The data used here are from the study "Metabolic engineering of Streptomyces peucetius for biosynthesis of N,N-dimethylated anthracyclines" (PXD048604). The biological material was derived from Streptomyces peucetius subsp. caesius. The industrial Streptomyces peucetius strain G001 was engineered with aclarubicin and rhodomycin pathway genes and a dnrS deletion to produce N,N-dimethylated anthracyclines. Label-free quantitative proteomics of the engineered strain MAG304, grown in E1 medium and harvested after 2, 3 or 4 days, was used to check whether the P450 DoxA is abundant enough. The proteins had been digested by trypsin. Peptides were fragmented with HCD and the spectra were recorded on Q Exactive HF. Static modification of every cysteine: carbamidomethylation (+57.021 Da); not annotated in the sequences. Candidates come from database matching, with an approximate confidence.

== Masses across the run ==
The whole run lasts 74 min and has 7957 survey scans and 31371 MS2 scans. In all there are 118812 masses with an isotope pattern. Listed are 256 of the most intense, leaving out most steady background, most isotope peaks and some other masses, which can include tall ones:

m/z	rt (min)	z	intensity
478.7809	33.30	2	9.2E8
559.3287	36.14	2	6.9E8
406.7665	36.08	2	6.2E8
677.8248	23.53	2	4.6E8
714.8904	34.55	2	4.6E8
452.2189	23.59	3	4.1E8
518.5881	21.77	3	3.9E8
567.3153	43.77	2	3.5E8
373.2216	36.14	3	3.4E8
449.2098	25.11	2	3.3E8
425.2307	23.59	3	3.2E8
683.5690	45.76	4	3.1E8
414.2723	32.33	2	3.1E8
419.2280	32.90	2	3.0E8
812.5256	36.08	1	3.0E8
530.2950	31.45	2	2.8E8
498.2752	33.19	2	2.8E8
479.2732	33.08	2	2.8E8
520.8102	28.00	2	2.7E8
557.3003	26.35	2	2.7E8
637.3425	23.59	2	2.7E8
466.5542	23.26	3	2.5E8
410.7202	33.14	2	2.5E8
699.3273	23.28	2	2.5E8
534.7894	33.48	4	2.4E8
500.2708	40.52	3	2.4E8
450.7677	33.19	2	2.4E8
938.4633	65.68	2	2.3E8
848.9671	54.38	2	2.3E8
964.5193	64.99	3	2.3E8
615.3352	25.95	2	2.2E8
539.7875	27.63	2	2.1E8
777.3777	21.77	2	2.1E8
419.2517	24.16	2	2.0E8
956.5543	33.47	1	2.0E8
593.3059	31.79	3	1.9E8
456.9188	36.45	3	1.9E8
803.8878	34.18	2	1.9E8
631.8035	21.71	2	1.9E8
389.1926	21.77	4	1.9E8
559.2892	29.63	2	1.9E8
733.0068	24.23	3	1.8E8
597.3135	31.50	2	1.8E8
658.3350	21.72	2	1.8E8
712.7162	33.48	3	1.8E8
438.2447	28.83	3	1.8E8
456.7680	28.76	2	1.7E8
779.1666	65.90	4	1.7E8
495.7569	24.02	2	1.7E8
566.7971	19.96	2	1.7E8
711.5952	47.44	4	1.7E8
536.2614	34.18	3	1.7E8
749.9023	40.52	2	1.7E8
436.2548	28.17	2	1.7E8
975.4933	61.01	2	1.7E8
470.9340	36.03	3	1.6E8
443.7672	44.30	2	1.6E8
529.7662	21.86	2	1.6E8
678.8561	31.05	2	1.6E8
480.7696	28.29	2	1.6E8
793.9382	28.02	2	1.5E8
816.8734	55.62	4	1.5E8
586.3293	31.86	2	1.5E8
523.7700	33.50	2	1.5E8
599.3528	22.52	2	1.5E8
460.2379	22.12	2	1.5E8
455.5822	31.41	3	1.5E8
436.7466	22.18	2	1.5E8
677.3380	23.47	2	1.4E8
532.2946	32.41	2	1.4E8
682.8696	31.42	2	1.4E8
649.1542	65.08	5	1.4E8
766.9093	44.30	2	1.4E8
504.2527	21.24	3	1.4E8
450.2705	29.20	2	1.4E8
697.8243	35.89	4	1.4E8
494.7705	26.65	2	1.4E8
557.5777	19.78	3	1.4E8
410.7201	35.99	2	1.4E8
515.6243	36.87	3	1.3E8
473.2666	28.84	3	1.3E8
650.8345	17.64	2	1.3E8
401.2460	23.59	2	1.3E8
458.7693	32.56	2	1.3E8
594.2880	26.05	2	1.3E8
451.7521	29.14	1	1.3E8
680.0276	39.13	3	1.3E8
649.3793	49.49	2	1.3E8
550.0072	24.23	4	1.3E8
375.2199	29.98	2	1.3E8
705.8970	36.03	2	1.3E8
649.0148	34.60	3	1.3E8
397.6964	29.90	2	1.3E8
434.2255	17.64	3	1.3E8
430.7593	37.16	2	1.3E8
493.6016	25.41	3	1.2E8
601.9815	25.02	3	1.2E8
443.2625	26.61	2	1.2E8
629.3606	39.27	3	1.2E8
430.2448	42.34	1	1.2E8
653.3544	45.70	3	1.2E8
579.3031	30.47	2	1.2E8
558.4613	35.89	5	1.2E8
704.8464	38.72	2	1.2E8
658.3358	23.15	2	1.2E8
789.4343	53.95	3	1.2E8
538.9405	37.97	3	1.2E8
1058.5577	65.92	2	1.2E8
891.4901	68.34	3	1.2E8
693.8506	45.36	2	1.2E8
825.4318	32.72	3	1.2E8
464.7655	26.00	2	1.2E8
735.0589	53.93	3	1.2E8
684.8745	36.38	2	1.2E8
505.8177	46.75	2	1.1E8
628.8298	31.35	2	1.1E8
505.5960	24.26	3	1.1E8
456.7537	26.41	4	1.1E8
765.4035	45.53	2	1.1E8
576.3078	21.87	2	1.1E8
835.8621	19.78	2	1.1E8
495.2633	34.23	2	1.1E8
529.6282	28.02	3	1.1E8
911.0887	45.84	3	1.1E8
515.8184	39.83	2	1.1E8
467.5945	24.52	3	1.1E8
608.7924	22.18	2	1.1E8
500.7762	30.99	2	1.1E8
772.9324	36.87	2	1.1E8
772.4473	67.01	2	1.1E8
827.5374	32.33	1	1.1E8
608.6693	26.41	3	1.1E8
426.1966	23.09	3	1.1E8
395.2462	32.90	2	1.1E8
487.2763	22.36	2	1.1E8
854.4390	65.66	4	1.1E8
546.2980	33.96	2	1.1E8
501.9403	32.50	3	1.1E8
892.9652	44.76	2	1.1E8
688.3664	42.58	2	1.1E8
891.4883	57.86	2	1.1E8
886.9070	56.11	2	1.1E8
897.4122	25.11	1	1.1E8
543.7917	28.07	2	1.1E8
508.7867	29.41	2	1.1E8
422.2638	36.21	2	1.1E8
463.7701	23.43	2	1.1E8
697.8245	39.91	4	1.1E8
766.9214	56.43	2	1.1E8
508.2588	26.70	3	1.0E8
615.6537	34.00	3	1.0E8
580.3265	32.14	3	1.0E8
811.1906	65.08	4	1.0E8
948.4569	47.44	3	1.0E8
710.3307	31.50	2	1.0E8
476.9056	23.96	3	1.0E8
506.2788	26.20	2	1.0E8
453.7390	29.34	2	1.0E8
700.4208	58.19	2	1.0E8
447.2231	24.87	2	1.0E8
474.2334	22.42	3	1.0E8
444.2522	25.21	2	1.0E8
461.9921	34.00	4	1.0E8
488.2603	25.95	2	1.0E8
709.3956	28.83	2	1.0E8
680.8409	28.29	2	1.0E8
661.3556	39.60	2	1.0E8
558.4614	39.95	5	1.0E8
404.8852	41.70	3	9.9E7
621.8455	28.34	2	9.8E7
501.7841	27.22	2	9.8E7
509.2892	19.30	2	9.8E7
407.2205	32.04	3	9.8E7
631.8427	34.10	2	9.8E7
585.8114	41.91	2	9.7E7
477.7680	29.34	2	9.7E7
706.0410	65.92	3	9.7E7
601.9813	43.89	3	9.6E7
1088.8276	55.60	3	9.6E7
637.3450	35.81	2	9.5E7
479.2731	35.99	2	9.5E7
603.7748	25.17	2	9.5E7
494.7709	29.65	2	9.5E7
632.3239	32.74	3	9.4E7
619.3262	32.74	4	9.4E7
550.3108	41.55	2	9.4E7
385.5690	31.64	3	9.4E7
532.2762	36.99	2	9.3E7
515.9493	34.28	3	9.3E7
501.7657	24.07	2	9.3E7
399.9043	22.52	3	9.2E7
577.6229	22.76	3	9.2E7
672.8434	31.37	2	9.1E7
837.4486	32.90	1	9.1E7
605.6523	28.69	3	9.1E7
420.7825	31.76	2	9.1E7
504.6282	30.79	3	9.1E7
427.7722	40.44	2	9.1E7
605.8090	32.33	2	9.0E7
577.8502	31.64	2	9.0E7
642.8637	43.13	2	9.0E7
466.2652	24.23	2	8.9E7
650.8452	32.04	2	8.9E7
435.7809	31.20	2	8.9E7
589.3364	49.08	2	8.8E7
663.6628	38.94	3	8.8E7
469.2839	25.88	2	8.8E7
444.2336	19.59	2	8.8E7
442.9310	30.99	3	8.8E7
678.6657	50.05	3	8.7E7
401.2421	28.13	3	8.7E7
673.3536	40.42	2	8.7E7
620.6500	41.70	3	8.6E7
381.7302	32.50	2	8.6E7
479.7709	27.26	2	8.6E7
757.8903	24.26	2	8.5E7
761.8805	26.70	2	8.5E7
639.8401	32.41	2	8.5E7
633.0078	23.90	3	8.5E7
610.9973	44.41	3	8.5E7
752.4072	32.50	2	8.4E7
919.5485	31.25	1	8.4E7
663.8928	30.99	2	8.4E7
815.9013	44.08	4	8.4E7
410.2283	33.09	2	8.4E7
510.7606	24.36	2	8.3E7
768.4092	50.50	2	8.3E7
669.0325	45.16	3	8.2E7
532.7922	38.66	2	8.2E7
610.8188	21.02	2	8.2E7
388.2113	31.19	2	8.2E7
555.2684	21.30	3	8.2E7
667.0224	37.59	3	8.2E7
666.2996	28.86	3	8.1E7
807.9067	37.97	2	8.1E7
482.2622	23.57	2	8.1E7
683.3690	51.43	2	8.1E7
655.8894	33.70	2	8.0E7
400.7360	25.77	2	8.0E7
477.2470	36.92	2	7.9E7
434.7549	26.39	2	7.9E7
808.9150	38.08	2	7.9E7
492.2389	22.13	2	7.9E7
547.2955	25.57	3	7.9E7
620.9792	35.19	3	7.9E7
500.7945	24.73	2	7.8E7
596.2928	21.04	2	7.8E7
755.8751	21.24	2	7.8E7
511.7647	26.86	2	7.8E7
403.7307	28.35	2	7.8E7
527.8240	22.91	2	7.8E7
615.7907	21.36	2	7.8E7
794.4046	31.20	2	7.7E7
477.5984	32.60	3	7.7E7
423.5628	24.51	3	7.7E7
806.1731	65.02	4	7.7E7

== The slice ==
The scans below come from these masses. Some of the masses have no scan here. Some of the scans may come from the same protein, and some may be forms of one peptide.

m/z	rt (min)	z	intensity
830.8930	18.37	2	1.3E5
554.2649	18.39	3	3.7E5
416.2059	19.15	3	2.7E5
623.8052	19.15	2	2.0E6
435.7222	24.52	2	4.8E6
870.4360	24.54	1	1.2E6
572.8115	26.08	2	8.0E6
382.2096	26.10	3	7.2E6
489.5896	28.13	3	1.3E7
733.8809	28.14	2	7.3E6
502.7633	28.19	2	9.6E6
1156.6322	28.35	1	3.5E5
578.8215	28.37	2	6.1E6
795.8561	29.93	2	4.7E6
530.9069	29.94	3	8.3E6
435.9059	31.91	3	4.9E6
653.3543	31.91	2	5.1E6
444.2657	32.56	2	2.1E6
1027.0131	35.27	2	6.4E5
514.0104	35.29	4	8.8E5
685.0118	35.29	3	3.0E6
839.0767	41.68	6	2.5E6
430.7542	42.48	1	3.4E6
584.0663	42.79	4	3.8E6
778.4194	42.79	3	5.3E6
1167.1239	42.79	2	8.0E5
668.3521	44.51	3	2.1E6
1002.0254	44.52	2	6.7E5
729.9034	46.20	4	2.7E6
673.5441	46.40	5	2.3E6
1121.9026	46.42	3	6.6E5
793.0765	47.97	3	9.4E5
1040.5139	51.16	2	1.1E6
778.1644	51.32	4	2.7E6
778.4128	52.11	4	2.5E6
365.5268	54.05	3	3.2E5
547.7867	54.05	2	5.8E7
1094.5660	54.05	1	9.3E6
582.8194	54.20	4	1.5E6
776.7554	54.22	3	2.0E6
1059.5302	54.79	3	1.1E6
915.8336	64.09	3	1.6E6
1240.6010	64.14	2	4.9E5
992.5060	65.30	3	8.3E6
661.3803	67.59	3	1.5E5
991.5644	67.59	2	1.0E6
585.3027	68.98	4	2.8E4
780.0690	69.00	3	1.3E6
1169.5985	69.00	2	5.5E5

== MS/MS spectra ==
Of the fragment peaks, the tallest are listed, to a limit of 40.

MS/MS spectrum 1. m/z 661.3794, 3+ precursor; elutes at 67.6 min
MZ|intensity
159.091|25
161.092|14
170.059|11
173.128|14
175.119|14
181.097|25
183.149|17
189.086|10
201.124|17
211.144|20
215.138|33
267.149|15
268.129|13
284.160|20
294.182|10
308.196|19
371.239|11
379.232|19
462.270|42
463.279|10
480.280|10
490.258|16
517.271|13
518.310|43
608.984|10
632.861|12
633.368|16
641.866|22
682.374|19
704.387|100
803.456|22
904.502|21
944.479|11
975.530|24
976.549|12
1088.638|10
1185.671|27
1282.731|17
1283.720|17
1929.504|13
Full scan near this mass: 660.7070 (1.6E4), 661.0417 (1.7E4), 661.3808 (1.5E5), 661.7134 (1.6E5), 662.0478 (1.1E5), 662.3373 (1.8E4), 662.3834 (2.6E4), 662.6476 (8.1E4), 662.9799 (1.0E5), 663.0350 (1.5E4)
Fragment assignments: 704.39 y5, 518.31 y4, 215.14 y2, 1185.67 y10, 159.09 W immonium, 975.53 y8, 641.87 y11^2+, 803.46 y6, 904.50 y7, 284.16 b3-H2O, 211.14 internal LP, 379.23 internal PPLA, 308.20 internal LPP, 682.37 b7-H2O, 201.12 internal SI, 183.15 internal LP-CO, 1282.73 y11, 633.37 y11-H2O^2+ 13C, 490.26 internal WFR, 161.09 a2, 173.13 internal SI-CO, 632.86 y11-H2O^2+, 371.24 y3, 189.09 b2, 480.28 internal PPLAT
Candidates, best first:
* TSISPTLPPLATVWFRPV - 0.99

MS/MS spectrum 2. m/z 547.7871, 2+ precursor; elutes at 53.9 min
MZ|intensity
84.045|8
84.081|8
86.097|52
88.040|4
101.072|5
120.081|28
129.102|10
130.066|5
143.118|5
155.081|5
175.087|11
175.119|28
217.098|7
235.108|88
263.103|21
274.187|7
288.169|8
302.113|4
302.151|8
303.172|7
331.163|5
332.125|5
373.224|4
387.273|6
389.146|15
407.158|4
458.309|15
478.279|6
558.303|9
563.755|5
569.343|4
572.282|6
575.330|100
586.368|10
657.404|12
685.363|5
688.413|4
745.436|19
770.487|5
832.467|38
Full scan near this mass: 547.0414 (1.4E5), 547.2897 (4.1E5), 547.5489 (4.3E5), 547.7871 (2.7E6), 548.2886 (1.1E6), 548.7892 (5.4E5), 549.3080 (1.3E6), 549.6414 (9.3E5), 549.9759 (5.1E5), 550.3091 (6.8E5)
Fragment assignments: 575.33 y5, 235.11 a2, 86.10 L/I immonium, 832.47 y8, 120.08 F immonium, 175.12 y1, 263.10 b2, 745.44 y7, 389.15 b4-H2O, 558.30 y5-NH3, 288.17 y5^2+, 302.15 internal PGF, 274.19 y2, 478.28 y4, 155.08 internal PG, 332.13 b3-H2O, 373.22 y7^2+, 407.16 b4, 688.41 y6, 88.04 a1
Candidates, best first:
* DFSGLPGFVR - 0.99

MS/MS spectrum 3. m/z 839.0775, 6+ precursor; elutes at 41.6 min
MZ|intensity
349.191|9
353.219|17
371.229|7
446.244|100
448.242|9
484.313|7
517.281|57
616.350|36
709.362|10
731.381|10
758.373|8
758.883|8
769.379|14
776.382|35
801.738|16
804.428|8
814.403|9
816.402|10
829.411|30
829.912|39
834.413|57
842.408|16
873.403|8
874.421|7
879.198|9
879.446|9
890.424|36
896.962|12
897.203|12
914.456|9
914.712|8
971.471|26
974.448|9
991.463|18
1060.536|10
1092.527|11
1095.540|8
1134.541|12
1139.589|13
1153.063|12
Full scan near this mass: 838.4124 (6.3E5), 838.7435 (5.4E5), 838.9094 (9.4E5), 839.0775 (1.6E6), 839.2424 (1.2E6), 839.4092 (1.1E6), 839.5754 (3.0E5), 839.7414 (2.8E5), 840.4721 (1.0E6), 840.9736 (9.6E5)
Fragment assignments: none
Candidates, best first: no reliable match

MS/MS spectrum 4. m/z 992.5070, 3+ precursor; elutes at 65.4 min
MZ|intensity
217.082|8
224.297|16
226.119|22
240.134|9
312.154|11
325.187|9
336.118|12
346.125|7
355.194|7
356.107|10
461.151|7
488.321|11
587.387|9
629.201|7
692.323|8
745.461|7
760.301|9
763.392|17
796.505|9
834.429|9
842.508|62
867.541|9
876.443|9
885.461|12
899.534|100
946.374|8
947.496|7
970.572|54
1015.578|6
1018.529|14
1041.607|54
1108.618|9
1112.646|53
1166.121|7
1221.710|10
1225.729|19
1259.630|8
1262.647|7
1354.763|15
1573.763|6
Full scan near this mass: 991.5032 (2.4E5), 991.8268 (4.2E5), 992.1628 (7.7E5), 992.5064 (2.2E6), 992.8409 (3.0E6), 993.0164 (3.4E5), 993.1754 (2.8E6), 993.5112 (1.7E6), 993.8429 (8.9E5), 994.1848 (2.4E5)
Fragment assignments: 899.53 y9, 842.51 y8, 1041.61 y11, 970.57 y10, 1112.65 y12, 226.12 internal AGP, 1225.73 y13, 1354.76 y14, 336.12 internal GYD, 488.32 y4, 312.15 b3-H2O, 760.30 b7, 587.39 y5, 1108.62 y21^2+, 946.37 b8, 217.08 internal SE, 1166.12 y22^2+, 745.46 y7, 461.15 internal SEED, 346.13 internal SEE, 1015.58 y20^2+
Candidates, best first:
* LSEEDADWLGYDVKELAAAGPSAVVITR - 0.90

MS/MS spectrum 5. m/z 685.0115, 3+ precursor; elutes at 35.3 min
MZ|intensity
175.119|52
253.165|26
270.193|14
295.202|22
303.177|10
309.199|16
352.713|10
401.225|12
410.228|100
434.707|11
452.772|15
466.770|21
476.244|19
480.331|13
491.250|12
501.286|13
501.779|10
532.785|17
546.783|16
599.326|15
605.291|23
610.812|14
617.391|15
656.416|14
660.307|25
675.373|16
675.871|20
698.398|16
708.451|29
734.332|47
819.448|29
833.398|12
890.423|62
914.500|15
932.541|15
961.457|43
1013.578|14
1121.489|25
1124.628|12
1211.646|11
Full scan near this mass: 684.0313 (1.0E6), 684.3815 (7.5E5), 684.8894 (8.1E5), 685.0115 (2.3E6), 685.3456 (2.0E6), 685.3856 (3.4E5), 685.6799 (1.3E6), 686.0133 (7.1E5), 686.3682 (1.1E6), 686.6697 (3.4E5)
Fragment assignments: 410.23 b7^2+, 890.42 y8, 175.12 y1, 734.33 y6, 961.46 y9, 819.45 b7, 253.17 b2-NH3, 1121.49 y10, 605.29 y5, 466.77 b8^2+, 476.24 y4, 309.20 b5^2+, 546.78 b9^2+, 617.39 b5, 932.54 b8, 610.81 b11^2+, 270.19 b2, 480.33 b4, 401.23 b7-H2O^2+, 833.40 y7, 352.71 b6^2+
Candidates, best first:
* LRPLHSDLCAGVEEATER - 0.99
Probable co-eluting peptide: RSPGFDHALVLR [z=2] - 660.31 b6, 708.45 y6, 1124.63 y10, 1211.65 y11

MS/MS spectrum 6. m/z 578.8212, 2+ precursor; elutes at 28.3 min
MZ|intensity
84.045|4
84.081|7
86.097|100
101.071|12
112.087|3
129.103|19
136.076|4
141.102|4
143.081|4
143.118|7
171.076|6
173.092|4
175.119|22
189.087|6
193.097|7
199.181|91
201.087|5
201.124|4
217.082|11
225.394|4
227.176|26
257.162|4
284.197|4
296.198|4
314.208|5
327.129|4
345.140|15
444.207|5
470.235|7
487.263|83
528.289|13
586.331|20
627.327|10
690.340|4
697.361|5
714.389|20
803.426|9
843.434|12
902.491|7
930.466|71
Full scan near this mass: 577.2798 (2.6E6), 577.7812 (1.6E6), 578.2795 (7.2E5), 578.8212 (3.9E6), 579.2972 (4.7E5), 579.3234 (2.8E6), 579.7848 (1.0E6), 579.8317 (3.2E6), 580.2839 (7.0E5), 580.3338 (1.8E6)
Fragment assignments: 86.10 L/I immonium, 199.18 a2, 487.26 y5, 930.47 y9, 227.18 b2, 175.12 y1, 714.39 y7, 586.33 y6, 345.14 internal SEQ, 101.07 Q immonium, 843.43 y8, 217.08 internal SE, 470.24 y5-NH3, 189.09 internal SE-CO, 697.36 y7-NH3, 444.21 internal SEQV, 314.21 b3, 201.12 internal IS, 296.20 b3-H2O, 84.05 E-H2O immonium, 327.13 internal SEQ-H2O, 112.09 R-NH3 immonium
Candidates, best first:
* LISEQVPSGAR - 0.99

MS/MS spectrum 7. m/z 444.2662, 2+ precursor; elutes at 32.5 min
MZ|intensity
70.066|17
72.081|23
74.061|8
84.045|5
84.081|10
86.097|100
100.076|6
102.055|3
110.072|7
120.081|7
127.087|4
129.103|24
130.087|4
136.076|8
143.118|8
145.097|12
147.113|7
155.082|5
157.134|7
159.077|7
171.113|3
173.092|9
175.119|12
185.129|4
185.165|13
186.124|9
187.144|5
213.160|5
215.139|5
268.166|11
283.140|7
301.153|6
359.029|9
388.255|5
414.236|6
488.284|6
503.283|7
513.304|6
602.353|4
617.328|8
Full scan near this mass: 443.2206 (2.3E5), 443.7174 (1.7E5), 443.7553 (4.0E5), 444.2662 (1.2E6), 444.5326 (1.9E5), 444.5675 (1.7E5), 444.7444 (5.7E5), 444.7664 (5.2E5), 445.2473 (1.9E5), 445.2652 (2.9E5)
Fragment assignments: 86.10 L/I immonium, 72.08 V immonium, 185.17 internal LV-CO, 145.10 a2, 268.17 b3-H2O, 84.08 K-NH3 immonium, 173.09 b2, 186.12 internal GK, 74.06 T immonium, 503.28 y5, 414.24 internal DGKL, 301.15 internal DGK, 187.14 internal TL-CO, 215.14 internal TL, 155.08 b2-H2O, 213.16 internal LV, 388.26 y4, 602.35 y6, 185.13 y2-H2O
Candidates, best first:
* ATLVDGKLA - 0.99
Protein: Dihydroorotase (pyrC, A0ABY6I269)

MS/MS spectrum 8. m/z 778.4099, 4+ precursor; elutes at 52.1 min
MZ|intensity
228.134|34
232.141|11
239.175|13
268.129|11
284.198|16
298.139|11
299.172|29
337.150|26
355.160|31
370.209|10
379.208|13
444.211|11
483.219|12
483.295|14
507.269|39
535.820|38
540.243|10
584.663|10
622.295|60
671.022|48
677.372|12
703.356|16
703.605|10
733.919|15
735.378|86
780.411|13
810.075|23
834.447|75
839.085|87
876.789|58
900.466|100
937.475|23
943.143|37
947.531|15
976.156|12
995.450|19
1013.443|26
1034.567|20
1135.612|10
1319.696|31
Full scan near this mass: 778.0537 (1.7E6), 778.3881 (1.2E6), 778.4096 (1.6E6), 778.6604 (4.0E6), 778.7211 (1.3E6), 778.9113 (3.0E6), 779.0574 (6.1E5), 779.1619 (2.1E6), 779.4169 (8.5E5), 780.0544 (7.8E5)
Fragment assignments: 900.47 y25^3+, 839.09 y23^3+, 876.79 y24^3+, 671.02 y18^3+, 535.82 y9^2+, 943.14 y26^3+, 228.13 internal VQ, 299.17 internal AVQ, 810.08 y22^3+, 284.20 b3, 733.92 y13^2+, 483.30 b5, 677.37 y12^2+, 976.16 y27^3+, 370.21 internal AVQA, 584.66 y15^3+
Candidates, best first:
* LAVQALSSQSN(+0.98)GSDREIPADRLEVAVLDR - 0.85

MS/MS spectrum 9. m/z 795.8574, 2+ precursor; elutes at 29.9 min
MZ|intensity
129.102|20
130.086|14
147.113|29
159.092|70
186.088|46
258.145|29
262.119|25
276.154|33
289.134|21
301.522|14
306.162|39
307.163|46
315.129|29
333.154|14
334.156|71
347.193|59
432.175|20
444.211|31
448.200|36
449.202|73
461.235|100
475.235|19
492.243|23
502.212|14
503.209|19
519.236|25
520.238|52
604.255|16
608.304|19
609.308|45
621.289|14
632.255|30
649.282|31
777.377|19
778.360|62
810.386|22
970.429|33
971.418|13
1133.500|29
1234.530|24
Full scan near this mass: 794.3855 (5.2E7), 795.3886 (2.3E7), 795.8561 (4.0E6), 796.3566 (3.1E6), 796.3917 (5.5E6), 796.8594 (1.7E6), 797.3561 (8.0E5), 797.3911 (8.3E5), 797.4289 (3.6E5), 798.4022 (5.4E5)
Fragment assignments: 970.43 y7, 1133.50 y8, 1234.53 y9, 810.39 y6, 475.24 y3, 621.29 b6
Candidates, best first:
* AGVETYCTAYHYR - 0.90

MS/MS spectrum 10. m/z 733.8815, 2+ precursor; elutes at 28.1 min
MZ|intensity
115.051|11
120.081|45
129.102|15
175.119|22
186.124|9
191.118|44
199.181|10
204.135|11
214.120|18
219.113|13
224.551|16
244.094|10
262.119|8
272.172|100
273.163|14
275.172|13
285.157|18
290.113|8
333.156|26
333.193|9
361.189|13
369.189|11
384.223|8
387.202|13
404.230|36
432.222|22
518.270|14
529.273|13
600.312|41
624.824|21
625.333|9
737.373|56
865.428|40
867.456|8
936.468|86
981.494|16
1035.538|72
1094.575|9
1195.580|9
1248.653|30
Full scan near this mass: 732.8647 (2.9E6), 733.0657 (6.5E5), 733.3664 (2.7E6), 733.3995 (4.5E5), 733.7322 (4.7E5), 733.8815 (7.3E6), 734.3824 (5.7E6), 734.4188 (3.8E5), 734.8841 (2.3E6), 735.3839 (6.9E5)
Fragment assignments: 272.17 y2, 936.47 y8, 1035.54 y9, 737.37 y6, 120.08 F immonium, 191.12 a2, 600.31 y5, 865.43 y7, 404.23 a5, 1248.65 y12, 333.16 b4, 432.22 b5, 175.12 y1, 624.82 y12^2+, 214.12 internal GGV, 518.27 y9^2+, 529.27 y4, 219.11 b2, 361.19 internal FGGV, 115.05 internal GG, 1195.58 b12, 867.46 b9, 262.12 internal FGG
Candidates, best first:
* AFGGVVAQHAQEPR - 0.99
Protein: Dihydroorotase (pyrC, A0ABY6I269)

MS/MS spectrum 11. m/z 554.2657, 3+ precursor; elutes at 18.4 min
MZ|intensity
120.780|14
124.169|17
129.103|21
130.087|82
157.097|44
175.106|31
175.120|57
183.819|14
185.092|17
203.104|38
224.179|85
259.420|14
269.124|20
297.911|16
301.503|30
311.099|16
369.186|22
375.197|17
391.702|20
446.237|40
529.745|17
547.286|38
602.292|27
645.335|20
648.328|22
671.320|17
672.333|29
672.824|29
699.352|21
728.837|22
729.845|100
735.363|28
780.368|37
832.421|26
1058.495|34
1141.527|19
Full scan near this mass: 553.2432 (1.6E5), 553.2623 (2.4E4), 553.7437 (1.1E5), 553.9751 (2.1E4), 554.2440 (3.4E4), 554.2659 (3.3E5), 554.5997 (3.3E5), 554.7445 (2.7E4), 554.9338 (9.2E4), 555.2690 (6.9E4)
Fragment assignments: 729.85 y13^2+, 175.12 y1, 446.24 y4, 547.29 y5, 203.10 b2, 780.37 y14^2+, 1058.50 y10, 175.11 a2, 672.33 y12^2+, 735.36 y7, 832.42 y8, 648.33 y6, 375.20 y3, 185.09 b2-H2O
Candidates, best first:
* TTDERPEPSTTAAER - 0.99

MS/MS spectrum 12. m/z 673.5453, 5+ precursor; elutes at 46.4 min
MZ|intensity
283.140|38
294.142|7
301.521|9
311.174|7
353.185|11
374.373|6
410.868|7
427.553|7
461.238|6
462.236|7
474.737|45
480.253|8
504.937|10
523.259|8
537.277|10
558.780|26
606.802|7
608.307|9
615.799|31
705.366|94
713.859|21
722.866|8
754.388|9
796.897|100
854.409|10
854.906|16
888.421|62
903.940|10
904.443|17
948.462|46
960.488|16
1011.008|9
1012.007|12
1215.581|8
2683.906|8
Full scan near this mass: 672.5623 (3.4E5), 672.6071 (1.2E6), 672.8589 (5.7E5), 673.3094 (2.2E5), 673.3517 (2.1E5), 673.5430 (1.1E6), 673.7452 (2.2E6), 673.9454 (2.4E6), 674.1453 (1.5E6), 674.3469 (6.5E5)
Fragment assignments: 796.90 y15^2+, 705.37 y7, 948.46 b10, 474.74 b10^2+, 283.14 internal PAN, 615.80 b13^2+, 558.78 b12^2+, 713.86 b15-H2O^2+, 904.44 y17^2+ 13C, 960.49 y18^2+, 854.91 y16^2+ 13C, 353.19 y7^2+, 537.28 y5, 854.41 y16^2+, 903.94 y17^2+, 608.31 y6, 1011.01 y19^2+, 480.25 y4, 722.87 b15^2+, 523.26 b11^2+, 606.80 b13-H2O^2+, 410.87 b13^3+
Candidates, best first:
* GHGRPVSAGEPANLTLVDPAYRGEVDPAGFASR - 0.90
Protein: Dihydroorotase (pyrC, A0ABY6I269)

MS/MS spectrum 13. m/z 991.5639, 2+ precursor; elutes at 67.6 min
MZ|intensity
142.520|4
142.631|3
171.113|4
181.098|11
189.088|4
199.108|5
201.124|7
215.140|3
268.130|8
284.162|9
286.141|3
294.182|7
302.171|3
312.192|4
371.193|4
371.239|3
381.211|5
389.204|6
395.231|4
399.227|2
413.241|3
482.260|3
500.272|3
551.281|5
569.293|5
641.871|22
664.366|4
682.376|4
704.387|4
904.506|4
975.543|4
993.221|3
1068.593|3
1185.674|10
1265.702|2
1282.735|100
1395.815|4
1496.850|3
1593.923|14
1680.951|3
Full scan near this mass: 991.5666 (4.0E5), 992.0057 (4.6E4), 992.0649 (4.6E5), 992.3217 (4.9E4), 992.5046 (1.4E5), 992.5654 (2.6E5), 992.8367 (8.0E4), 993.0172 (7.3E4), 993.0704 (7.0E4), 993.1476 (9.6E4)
The same neutral mass as scan 1, at another charge and at about the same time. Recurring here: that scan's y2, y3, y5, y7, y8, y10, y11 and y11^2+.
Fragment assignments: 1282.74 y11, 641.87 y11^2+, 1593.92 y14, 181.10 internal PT-H2O, 1185.67 y10, 284.16 b3-H2O, 268.13 internal SPT-H2O, 294.18 internal PTL-H2O, 201.12 internal SI, 389.20 b4, 199.11 internal PT, 569.29 b6-H2O, 682.38 b7-H2O, 704.39 y5, 904.51 y7, 1395.82 y12, 975.54 y8, 171.11 internal PT-CO, 312.19 internal PTL, 189.09 b2, 371.19 b4-H2O, 215.14 y2, 286.14 internal SPT, 1496.85 y13, 1680.95 y15, 371.24 y3, 302.17 b3, 399.23 internal ISPT, 1265.70 y11-NH3
Candidates, best first:
* TSISPTLPPLATVWFRPV - 0.99

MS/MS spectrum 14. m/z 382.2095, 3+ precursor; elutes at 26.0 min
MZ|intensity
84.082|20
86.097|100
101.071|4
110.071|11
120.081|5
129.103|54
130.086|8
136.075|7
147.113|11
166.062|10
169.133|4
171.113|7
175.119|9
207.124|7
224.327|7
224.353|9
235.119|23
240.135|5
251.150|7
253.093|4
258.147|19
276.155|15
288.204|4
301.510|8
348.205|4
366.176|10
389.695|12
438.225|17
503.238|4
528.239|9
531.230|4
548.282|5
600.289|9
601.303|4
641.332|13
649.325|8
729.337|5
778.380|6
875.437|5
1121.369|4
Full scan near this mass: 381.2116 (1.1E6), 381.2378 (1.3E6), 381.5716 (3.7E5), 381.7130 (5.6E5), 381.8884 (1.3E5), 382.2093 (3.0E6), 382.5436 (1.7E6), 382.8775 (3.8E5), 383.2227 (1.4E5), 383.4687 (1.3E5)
Fragment assignments: 86.10 L/I immonium, 129.10 y1-H2O, 235.12 internal PH, 84.08 K-NH3 immonium, 258.15 y2-H2O, 438.23 y7^2+, 276.16 y2, 389.70 y6^2+, 147.11 y1, 110.07 H immonium, 366.18 internal LHD, 528.24 y4, 600.29 internal PHLHD, 130.09 y1-NH3, 171.11 b2, 251.15 internal HL, 207.12 internal PH-CO, 778.38 y6, 875.44 y7, 503.24 internal HLHD, 348.21 internal PHL, 253.09 internal HD
Candidates, best first:
* IGVPHLHDEK - 0.99

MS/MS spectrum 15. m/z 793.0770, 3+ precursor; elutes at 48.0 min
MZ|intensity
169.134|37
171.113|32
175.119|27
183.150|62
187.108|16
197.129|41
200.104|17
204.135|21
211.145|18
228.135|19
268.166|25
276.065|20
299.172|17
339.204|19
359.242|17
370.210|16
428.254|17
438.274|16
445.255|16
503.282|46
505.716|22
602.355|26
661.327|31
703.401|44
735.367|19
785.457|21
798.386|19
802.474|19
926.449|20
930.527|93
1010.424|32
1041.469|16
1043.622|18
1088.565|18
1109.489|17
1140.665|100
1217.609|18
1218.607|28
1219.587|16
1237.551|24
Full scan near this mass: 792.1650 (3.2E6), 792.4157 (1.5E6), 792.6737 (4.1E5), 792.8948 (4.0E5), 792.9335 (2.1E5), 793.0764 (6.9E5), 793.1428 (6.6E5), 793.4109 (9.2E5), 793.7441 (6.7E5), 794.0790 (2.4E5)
Fragment assignments: 1140.67 y12, 930.53 y10, 183.15 internal PI-CO, 503.28 y5, 703.40 y7, 171.11 b2, 1010.42 b9, 602.36 y6, 268.17 internal PIG, 1237.55 b11, 505.72 b9^2+, 204.14 y2, 276.07 internal CD, 228.14 internal VQ, 735.37 b7, 802.47 y8, 339.20 internal QPI, 1043.62 y11, 211.15 internal PI, 1109.49 b10, 428.25 b4, 187.11 y2-NH3, 438.27 internal VQPI
Candidates, best first:
* LGKESGYCDVQPIGAVTVGLEGK - 0.99
Protein: Dihydroorotase (pyrC, A0ABY6I269)

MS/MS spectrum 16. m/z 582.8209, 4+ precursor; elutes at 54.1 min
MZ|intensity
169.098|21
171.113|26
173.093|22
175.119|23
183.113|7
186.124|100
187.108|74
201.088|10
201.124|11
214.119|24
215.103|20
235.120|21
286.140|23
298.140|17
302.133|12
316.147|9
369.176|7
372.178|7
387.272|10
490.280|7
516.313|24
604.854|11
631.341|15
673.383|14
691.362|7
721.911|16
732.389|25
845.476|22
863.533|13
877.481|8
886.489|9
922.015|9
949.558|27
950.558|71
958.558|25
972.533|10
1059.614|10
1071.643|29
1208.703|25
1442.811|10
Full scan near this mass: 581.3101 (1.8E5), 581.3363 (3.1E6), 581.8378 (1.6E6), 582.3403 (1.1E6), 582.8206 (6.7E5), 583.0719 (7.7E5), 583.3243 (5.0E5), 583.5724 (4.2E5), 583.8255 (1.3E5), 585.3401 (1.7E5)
Fragment assignments: 187.11 internal DV-CO, 1071.64 y9, 171.11 b2, 958.56 y8, 1208.70 y10, 732.39 y6, 516.31 y4, 286.14 b3, 175.12 y1, 173.09 internal TA, 845.48 y7, 235.12 internal PH, 215.10 internal DV, 721.91 y12^2+, 631.34 y5, 673.38 y11^2+, 302.13 internal TAE, 604.85 y10^2+, 201.12 internal VT, 201.09 internal AE, 972.53 y17^2+, 1442.81 y12, 387.27 y3, 922.02 y16^2+, 886.49 y15^2+, 877.48 y15-H2O^2+, 183.11 internal VT-H2O, 372.18 internal PHH
Candidates, best first:
* GIDVTAEVTPHHLLLTDELVR - 0.99
Protein: Dihydroorotase (pyrC, A0ABY6I269)

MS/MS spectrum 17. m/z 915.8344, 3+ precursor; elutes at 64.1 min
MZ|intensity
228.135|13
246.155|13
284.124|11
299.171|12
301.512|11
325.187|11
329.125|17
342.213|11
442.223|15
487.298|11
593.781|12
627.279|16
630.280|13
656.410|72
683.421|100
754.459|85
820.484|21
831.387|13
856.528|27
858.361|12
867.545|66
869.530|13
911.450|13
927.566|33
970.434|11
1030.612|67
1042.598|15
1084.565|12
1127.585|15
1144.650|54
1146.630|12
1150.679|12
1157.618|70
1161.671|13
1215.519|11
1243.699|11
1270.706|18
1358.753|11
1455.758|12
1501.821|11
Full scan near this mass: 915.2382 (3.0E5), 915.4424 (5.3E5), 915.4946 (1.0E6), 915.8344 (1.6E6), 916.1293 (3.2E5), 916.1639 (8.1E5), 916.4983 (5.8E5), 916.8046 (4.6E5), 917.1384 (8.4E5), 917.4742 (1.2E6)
Fragment assignments: none
Candidates, best first: unknown

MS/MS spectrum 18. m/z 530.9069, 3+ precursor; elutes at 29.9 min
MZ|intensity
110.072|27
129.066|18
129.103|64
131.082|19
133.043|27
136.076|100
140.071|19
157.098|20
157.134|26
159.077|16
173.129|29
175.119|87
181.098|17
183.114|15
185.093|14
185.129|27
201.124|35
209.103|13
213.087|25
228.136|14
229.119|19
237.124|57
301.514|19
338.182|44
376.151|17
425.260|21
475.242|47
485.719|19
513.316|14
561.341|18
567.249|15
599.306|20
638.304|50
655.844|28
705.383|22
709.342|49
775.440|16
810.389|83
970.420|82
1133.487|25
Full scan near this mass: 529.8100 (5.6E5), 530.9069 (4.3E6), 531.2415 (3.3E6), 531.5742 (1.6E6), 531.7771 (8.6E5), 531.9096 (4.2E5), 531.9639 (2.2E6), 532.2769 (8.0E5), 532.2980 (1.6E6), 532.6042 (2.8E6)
Same neutral mass as scan 9, at another charge and at about the same time. Recurring here: scan 9's y3, y6, y7 and y8.
Fragment assignments: 136.08 Y immonium, 175.12 y1, 810.39 y6, 970.42 y7, 129.10 internal GV-CO, 638.30 y4, 709.34 y5, 475.24 y3, 338.18 y2, 201.12 internal VE-CO, 133.04 C(cam) immonium, 110.07 H immonium, 1133.49 y8, 157.10 internal GV, 485.72 y7^2+, 229.12 internal VE, 129.07 b2, 567.25 y8^2+, 228.14 b3
Candidates, best first:
* AGVETYCTAYHYR - 0.99

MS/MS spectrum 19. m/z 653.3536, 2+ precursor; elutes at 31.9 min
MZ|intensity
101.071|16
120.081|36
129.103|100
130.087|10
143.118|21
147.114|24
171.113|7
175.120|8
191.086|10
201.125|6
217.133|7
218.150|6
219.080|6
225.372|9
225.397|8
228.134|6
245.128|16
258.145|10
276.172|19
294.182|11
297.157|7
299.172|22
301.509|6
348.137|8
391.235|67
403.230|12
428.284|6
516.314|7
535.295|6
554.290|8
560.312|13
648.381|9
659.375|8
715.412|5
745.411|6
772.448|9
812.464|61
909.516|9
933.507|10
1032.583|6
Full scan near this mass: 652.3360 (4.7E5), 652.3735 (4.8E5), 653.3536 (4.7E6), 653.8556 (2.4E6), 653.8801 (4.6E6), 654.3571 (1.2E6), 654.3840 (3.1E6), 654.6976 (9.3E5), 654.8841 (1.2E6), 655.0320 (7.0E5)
Fragment assignments: 129.10 y1-H2O, 812.46 y8, 120.08 F immonium, 147.11 y1, 101.07 Q immonium, 403.23 y4, 191.09 a2, 130.09 y1-NH3, 348.14 b3-H2O, 516.31 y5, 297.16 internal PAQ, 218.15 y2, 219.08 b2, 201.13 y2-NH3, 715.41 y7
Candidates, best first:
* MSFKPAQIGQAK - 0.99
Protein: Dihydroorotase (pyrC, A0ABY6I269)
Probable co-eluting peptide: AVQVHLVGEVQK [z=2] - 171.11 b2, 299.17 b3, 648.38 b6, 659.38 y6, 909.52 y8, 1032.58 b10

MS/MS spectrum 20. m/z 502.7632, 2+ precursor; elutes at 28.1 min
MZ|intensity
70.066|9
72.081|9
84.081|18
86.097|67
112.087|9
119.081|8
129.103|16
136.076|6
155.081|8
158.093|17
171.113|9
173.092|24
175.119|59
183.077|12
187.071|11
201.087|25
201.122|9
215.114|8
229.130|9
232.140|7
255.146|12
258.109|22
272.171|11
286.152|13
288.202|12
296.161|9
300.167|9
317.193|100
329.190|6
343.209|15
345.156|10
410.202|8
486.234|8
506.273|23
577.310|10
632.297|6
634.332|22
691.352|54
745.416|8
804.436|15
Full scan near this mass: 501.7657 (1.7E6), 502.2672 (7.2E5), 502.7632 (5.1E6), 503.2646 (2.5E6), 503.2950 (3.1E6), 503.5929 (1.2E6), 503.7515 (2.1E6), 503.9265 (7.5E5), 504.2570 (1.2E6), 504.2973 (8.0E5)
Fragment assignments: 86.10 L/I immonium, 175.12 y1, 691.35 y7, 201.09 b2, 173.09 a2, 506.27 y4, 634.33 y6, 158.09 y1-NH3, 804.44 y8, 343.21 y3, 183.08 b2-H2O, 255.15 y2-NH3, 272.17 y2, 577.31 y5, 70.07 P immonium, 296.16 b3-H2O, 171.11 internal LG, 112.09 R-NH3 immonium, 410.20 b5-H2O, 136.08 Y immonium
Candidates, best first:
* EALGGAYAPR - 0.99

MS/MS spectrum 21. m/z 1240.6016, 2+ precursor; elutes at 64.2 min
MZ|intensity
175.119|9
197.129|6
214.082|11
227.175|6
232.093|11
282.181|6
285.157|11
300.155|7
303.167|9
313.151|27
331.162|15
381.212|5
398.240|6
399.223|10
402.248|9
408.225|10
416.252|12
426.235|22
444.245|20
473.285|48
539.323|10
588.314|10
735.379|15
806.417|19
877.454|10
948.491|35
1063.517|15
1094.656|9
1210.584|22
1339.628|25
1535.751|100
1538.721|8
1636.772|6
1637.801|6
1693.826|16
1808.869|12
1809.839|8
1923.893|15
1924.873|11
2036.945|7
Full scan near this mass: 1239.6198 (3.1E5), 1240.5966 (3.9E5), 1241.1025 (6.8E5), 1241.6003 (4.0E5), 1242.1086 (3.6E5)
Fragment assignments: 1535.75 y15, 473.29 y5, 948.49 y10, 313.15 b4-H2O, 1339.63 y13, 1210.58 y12, 426.24 b5-H2O, 444.25 b5, 806.42 y8, 1693.83 y17, 331.16 b4, 735.38 y7, 1923.89 y19, 1063.52 y11, 1808.87 y18, 416.25 a5, 214.08 b3-H2O, 232.09 b3, 588.31 y6, 539.32 b6-H2O, 877.45 y9, 303.17 a4, 175.12 y1, 402.25 y4, 2036.95 y20, 227.18 internal LL, 197.13 internal PV
Candidates, best first:
* SGSVLLDDGTPVEFDAAAFDAGGLR - 0.99
Protein: 2-phospho-L-lactate guanylyltransferase (OGH68_26340, A0ABY6IFE6)

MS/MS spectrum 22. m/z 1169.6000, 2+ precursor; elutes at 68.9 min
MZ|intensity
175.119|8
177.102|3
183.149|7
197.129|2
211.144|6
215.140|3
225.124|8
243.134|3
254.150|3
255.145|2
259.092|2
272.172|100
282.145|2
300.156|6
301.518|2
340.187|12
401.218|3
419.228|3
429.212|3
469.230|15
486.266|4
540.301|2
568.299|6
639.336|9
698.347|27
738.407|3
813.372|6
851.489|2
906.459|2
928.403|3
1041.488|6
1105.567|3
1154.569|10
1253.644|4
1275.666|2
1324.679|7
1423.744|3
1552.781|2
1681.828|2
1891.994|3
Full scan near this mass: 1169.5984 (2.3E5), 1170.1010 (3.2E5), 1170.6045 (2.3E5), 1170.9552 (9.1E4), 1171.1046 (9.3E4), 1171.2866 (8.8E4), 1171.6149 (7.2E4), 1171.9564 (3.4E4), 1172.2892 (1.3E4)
Fragment assignments: 272.17 y2, 698.35 y6, 469.23 internal PLEE, 340.19 internal PLE, 1154.57 y10, 639.34 internal PLEEVA, 225.12 b2-H2O, 175.12 y1, 183.15 internal PL-CO, 1324.68 y12, 300.16 b3, 1041.49 y9, 211.14 internal PL, 568.30 internal PLEEV, 813.37 y7, 1253.64 y11, 486.27 y4, 928.40 y8, 243.13 b2, 215.14 a2, 429.21 b4-H2O, 1423.74 y13, 255.15 y2-NH3, 1552.78 y14, 1681.83 y15, 259.09 internal EE, 282.15 b3-H2O
Candidates, best first:
* ELGFPLEEVAVLLDDPDVDPR - 0.99

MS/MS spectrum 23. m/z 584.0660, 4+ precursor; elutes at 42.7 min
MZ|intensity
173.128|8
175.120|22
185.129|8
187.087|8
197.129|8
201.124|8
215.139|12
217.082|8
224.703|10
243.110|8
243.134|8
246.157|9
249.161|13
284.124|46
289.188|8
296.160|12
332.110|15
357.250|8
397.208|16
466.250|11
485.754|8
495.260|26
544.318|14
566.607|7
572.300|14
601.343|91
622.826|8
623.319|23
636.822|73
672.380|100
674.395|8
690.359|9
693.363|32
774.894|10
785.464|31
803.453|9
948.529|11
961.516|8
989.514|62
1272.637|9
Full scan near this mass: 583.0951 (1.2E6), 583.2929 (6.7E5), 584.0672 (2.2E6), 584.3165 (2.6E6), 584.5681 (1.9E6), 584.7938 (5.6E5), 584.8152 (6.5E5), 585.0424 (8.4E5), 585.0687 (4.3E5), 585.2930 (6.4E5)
Fragment assignments: 672.38 y7, 601.34 y6, 636.82 b12^2+, 989.51 b9, 284.12 internal GEP, 693.36 b13^2+, 785.46 y8, 495.26 b9^2+, 175.12 y1, 397.21 internal PVAE, 544.32 y5, 572.30 b11^2+, 215.14 internal EL-CO, 948.53 y9, 466.25 y9-NH3^2+, 774.89 b14^2+, 246.16 y2, 803.45 b7, 1272.64 b12, 243.13 internal EL, 185.13 internal IA, 243.11 internal GGQ, 961.52 a9, 197.13 internal PV
Candidates, best first:
* HLRPVAEGEPGELYIAGGQLAR - 0.99

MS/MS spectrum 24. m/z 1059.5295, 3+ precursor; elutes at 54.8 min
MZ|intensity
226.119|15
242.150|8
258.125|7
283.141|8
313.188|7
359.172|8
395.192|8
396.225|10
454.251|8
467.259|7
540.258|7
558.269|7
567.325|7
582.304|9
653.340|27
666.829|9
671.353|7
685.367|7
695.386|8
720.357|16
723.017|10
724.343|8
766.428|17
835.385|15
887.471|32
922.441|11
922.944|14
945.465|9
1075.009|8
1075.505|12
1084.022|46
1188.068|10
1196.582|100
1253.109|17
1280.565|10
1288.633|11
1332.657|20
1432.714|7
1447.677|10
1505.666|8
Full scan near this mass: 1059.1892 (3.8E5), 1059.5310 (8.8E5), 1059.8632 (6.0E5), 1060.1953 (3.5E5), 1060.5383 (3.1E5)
Fragment assignments: 1196.58 y22^2+, 1084.02 y20^2+, 887.47 y7, 653.34 b7-H2O, 1332.66 y12, 1253.11 y23^2+, 766.43 b8-H2O, 226.12 internal PQ, 922.94 y17^2+ 13C, 1075.51 y20-NH3^2+, 1288.63 y24^2+, 922.44 y17^2+, 1447.68 y13, 396.23 b5-H2O, 1188.07 y22-NH3^2+, 582.30 b6-H2O, 666.83 y12^2+, 359.17 internal ATW, 242.15 b3, 724.34 y13^2+, 395.19 internal PPEA, 1075.01 y20-H2O^2+, 258.13 y4-NH3^2+, 671.35 b7, 313.19 b4
Candidates, best first:
* LGAATWALPQPPEAPLDDAASTDARQEVER at M+1 - 0.90

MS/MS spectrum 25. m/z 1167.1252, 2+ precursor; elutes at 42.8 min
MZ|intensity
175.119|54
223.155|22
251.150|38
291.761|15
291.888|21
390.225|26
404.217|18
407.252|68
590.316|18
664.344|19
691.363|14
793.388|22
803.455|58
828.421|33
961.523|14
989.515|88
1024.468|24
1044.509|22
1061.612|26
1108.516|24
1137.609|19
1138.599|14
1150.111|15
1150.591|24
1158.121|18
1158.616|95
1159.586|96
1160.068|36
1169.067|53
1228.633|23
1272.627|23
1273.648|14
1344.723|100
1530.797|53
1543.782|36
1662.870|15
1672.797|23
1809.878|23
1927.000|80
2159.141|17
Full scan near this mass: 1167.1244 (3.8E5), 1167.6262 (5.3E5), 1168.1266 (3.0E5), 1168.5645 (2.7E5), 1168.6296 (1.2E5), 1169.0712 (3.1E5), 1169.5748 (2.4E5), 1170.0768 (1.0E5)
The same neutral mass as scan 23, at another charge and at about the same time. The peaks in common include that scan's b7, b9, b12 and y1.
Fragment assignments: 1344.72 y13, 1158.62 precursor-NH3^2+, 989.52 b9, 1927.00 y19, 407.25 b3, 803.46 b7, 175.12 y1, 1530.80 y15, 251.15 b2, 390.23 b3-NH3, 1061.61 y10, 1272.63 b12, 223.16 a2, 664.34 y13-NH3^2+, 1158.12 precursor-H2O^2+, 2159.14 b21, 961.52 a9
Candidates, best first:
* HLRPVAEGEPGELYIAGGQLAR - 0.90

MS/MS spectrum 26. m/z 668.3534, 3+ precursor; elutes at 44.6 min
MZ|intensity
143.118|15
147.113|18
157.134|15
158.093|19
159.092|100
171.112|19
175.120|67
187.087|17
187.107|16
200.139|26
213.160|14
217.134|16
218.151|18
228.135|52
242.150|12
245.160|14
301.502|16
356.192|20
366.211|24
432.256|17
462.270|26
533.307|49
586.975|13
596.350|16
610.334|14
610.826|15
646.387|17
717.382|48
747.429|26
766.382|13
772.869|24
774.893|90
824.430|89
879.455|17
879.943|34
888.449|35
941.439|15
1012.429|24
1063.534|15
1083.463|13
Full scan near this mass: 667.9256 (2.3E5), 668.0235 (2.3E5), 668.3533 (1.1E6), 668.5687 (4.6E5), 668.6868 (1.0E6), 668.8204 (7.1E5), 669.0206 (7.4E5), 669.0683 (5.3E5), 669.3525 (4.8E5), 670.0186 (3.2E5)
Fragment assignments: 774.89 y14^2+, 824.43 y15^2+, 175.12 y1, 228.14 b3, 533.31 y5, 717.38 y13^2+, 888.45 y16^2+, 879.94 y16-NH3^2+, 747.43 y7, 200.14 a3, 356.19 b4, 158.09 y1-NH3, 171.11 internal GI, 646.39 y6, 432.26 y4, 879.46 y16-H2O^2+, 143.12 internal GI-CO, 610.33 y11^2+, 766.38 b8-H2O, 242.15 internal IQ
Candidates, best first:
* GGIQVDVDRGCVTITGTVR - 0.99

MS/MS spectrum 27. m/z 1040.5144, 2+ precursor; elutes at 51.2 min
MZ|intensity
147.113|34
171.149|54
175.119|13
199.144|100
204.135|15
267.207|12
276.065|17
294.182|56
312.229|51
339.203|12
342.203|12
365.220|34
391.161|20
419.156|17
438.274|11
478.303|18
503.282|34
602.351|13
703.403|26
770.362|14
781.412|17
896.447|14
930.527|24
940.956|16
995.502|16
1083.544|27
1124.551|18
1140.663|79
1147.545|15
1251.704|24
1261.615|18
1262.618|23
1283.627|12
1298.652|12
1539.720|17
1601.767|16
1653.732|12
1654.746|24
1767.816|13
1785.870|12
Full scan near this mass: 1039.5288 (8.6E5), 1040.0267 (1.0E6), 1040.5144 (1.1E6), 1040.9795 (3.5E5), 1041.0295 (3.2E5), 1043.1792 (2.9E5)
Fragment assignments: 1140.66 y12, 503.28 y5, 147.11 y1, 703.40 y7, 1251.70 y13-NH3, 930.53 y10, 419.16 b4-H2O, 204.14 y2, 602.35 y6, 339.20 internal QPI, 438.27 internal VQPI
Candidates, best first:
* ESGYCDVQPIGAVTVGLEGK at M+1 - 0.90
Protein: Dihydroorotase (pyrC, A0ABY6I269)

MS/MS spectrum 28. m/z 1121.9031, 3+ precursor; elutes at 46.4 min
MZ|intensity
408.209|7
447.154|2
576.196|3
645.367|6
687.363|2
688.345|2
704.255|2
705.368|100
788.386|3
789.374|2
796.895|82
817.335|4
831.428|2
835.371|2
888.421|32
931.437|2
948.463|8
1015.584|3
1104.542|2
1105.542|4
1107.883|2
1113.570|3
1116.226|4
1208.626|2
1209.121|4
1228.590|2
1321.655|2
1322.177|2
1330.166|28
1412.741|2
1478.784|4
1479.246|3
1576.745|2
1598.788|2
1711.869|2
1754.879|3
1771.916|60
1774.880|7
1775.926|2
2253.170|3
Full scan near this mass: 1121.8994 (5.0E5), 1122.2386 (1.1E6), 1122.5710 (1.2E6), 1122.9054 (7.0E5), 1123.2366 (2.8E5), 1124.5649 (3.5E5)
Same neutral mass as scan 12, at another charge and at about the same time. The peaks in common include that scan's b10, y7 and y15^2+.
Fragment assignments: 705.37 y7, 796.90 y15^2+, 1771.92 b18, 1330.17 b26^2+, 948.46 b10, 408.21 b4, 1116.23 precursor-NH3^3+, 1105.54 y11, 1209.12 y23^2+ 13C, 788.39 y15-NH3^2+, 1754.88 b18-NH3, 1321.66 b26-NH3^2+, 687.36 y7-H2O, 688.35 y7-NH3, 931.44 b10-NH3, 1208.63 y23^2+
Candidates, best first:
* GHGRPVSAGEPANLTLVDPAYRGEVDPAGFASR - 0.60
Protein: Dihydroorotase (pyrC, A0ABY6I269), if the peptide is right

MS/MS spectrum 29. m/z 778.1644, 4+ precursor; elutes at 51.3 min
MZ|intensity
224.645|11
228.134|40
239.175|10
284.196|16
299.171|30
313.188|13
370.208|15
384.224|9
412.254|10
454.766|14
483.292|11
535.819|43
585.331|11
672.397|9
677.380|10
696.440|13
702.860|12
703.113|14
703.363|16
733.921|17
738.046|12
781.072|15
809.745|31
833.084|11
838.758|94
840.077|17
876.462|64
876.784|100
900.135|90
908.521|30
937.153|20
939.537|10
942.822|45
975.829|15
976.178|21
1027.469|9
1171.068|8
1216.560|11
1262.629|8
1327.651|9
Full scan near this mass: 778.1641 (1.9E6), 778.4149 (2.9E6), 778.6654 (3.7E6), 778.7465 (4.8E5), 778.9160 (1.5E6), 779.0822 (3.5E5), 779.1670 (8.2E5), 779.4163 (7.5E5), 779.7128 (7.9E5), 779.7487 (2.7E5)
Relative to scan 8, the neutral mass is about 0.98 Da lighter. Recurring here: scan 8's b3, b5, y9^2+, y12^2+ and y13^2+. Shifted by that mass, divided by the ion's charge: scan 8's y22^3+ to 809.75, y23^3+ to 838.76, y24^3+ to 876.46, y25^3+ to 900.14, y26^3+ to 942.82.
Fragment assignments: 838.76 y23^3+, 900.14 y25^3+, 876.46 y24^3+, 942.82 y26^3+, 535.82 y9^2+, 228.13 internal VQ, 809.75 y22^3+, 299.17 internal AVQ, 733.92 y13^2+, 284.20 b3, 975.83 y27^3+, 370.21 internal AVQA, 313.19 internal QAL, 738.05 y20^3+, 483.29 b5, 677.38 y12^2+, 412.25 b4, 672.40 y6
Candidates, best first:
* LAVQALSSQSNGSDREIPADRLEVAVLDR - 0.90

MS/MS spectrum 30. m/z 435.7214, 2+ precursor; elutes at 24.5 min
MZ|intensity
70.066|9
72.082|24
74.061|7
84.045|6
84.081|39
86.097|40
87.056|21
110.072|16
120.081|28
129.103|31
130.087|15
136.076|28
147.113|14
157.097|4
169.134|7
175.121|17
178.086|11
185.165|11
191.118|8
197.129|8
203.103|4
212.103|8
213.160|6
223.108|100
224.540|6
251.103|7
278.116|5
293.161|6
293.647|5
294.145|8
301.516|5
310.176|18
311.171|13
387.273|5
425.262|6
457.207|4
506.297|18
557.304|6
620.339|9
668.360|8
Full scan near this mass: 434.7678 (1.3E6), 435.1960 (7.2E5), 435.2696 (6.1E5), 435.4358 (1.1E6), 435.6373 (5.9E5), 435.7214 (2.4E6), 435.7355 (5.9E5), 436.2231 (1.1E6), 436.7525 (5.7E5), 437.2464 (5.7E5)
Fragment assignments: 223.11 a2, 84.08 K-NH3 immonium, 129.10 y1-H2O, 136.08 Y immonium, 72.08 V immonium, 87.06 N immonium, 506.30 y4, 310.18 y2, 130.09 y1-NH3, 147.11 y1, 311.17 internal NPV, 70.07 P immonium, 620.34 y5, 197.13 internal PV, 212.10 internal NP, 251.10 b2, 169.13 internal PV-CO
Candidates, best first:
* SYNPVYK - 0.99
Protein: Dihydroorotase (pyrC, A0ABY6I269)

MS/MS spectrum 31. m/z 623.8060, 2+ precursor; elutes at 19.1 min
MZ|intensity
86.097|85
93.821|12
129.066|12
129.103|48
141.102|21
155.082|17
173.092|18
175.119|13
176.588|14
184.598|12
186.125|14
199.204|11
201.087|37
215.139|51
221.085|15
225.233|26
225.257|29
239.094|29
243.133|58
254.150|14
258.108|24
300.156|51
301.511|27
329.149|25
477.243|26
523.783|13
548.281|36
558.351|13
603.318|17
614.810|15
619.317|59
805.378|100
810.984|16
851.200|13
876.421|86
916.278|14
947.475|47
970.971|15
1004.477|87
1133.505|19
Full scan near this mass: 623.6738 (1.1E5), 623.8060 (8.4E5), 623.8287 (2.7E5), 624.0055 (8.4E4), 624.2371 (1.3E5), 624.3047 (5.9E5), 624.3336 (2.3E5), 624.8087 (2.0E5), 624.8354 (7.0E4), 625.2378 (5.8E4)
Fragment assignments: 805.38 y9, 1004.48 y12, 876.42 y10, 86.10 L/I immonium, 619.32 y7, 243.13 b2, 300.16 b3, 215.14 a2, 201.09 internal EA, 548.28 y6, 477.24 y5, 329.15 internal EGAA, 258.11 internal EGA, 1133.51 y13, 173.09 internal EA-CO, 614.81 precursor-H2O^2+, 175.12 y1, 129.07 internal GA
Candidates, best first:
* IEGAAGEAAGASSR - 0.99

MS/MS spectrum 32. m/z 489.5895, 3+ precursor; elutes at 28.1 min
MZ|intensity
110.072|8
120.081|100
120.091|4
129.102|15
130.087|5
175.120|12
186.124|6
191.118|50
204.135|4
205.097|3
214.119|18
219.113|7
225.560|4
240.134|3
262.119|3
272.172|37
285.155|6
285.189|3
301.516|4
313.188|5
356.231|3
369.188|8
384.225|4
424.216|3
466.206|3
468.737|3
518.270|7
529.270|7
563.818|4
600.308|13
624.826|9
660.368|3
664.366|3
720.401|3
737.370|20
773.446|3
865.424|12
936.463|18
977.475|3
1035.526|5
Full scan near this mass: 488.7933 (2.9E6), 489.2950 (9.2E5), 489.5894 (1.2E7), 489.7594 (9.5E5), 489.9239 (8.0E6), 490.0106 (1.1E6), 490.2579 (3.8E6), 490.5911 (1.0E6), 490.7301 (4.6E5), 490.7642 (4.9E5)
The same neutral mass as scan 10, at another charge and at about the same time. Recurring here: that scan's y4, y5, y6, y7, y8, y9, y9^2+ and y12^2+.
Fragment assignments: 120.08 F immonium, 191.12 a2, 272.17 y2, 737.37 y6, 214.12 internal GGV, 936.46 y8, 600.31 y5, 175.12 y1, 865.42 y7, 624.83 y12^2+, 369.19 y6^2+, 110.07 H immonium, 518.27 y9^2+, 219.11 b2, 529.27 y4, 1035.53 y9, 313.19 internal GGVV, 468.74 y8^2+, 466.21 internal HAQE, 205.10 internal FG, 262.12 internal FGG, 424.22 y7-H2O^2+
Candidates, best first:
* AFGGVVAQHAQEPR - 0.99
Protein: Dihydroorotase (pyrC, A0ABY6I269)

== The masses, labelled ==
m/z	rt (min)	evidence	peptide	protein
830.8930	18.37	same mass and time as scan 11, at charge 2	TTDERPEPSTTAAER	-
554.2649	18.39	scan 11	TTDERPEPSTTAAER	-
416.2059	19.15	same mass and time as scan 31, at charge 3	IEGAAGEAAGASSR	-
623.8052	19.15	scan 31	IEGAAGEAAGASSR	-
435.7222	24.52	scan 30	SYNPVYK	pyrC
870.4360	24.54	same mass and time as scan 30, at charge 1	SYNPVYK	pyrC
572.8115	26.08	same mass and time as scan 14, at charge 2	IGVPHLHDEK	-
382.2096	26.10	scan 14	IGVPHLHDEK	-
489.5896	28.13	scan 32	AFGGVVAQHAQEPR	pyrC
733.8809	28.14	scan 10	AFGGVVAQHAQEPR	pyrC
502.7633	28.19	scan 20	EALGGAYAPR	-
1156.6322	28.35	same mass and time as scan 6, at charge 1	LISEQVPSGAR	-
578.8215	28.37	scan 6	LISEQVPSGAR	-
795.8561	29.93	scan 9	AGVETYCTAYHYR	-
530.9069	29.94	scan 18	AGVETYCTAYHYR	-
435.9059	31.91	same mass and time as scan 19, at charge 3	MSFKPAQIGQAK	pyrC
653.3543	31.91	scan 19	MSFKPAQIGQAK	pyrC
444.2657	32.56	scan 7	ATLVDGKLA	pyrC
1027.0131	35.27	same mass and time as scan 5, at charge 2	LRPLHSDLCAGVEEATER	-
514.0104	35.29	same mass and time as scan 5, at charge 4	LRPLHSDLCAGVEEATER	-
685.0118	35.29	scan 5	LRPLHSDLCAGVEEATER	-
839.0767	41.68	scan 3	unassigned	-
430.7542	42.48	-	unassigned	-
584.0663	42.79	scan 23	HLRPVAEGEPGELYIAGGQLAR	-
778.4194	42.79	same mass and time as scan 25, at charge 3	HLRPVAEGEPGELYIAGGQLAR	-
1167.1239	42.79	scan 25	HLRPVAEGEPGELYIAGGQLAR	-
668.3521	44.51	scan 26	GGIQVDVDRGCVTITGTVR	-
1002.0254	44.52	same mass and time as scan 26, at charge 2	GGIQVDVDRGCVTITGTVR	-
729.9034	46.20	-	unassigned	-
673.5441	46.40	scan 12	GHGRPVSAGEPANLTLVDPAYRGEVDPAGFASR	pyrC
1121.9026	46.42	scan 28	GHGRPVSAGEPANLTLVDPAYRGEVDPAGFASR (uncertain)	pyrC, if the peptide is right
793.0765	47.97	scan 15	LGKESGYCDVQPIGAVTVGLEGK	pyrC
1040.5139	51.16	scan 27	ESGYCDVQPIGAVTVGLEGK at M+1	pyrC
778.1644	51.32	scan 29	LAVQALSSQSNGSDREIPADRLEVAVLDR	-
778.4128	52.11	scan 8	LAVQALSSQSN(+0.98)GSDREIPADRLEVAVLDR	-
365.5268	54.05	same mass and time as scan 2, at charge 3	DFSGLPGFVR	-
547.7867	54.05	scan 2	DFSGLPGFVR	-
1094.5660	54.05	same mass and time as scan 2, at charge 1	DFSGLPGFVR	-
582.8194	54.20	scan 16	GIDVTAEVTPHHLLLTDELVR	pyrC
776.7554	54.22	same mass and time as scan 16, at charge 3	GIDVTAEVTPHHLLLTDELVR	pyrC
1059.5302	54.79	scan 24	LGAATWALPQPPEAPLDDAASTDARQEVER at M+1	-
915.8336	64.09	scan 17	unassigned	-
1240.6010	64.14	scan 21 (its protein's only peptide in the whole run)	SGSVLLDDGTPVEFDAAAFDAGGLR	2-phospho-L-lactate guanylyltransferase (A0ABY6IFE6) (rests on one peptide)
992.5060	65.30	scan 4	LSEEDADWLGYDVKELAAAGPSAVVITR	-
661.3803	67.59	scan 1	TSISPTLPPLATVWFRPV	-
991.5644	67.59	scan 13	TSISPTLPPLATVWFRPV	-
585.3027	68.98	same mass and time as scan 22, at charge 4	ELGFPLEEVAVLLDDPDVDPR	-
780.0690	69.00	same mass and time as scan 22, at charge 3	ELGFPLEEVAVLLDDPDVDPR	-
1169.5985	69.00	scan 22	ELGFPLEEVAVLLDDPDVDPR	-

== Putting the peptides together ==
- Scans 7, 10, 12, 15, 16, 19, 27, 30 and 32: 8 peptides of Dihydroorotase (pyrC, A0ABY6I269). These scans cover residues 107-129, 169-182, 247-274, 352-396 and 420-428 of its 428 residues. Scan 28 may belong here too.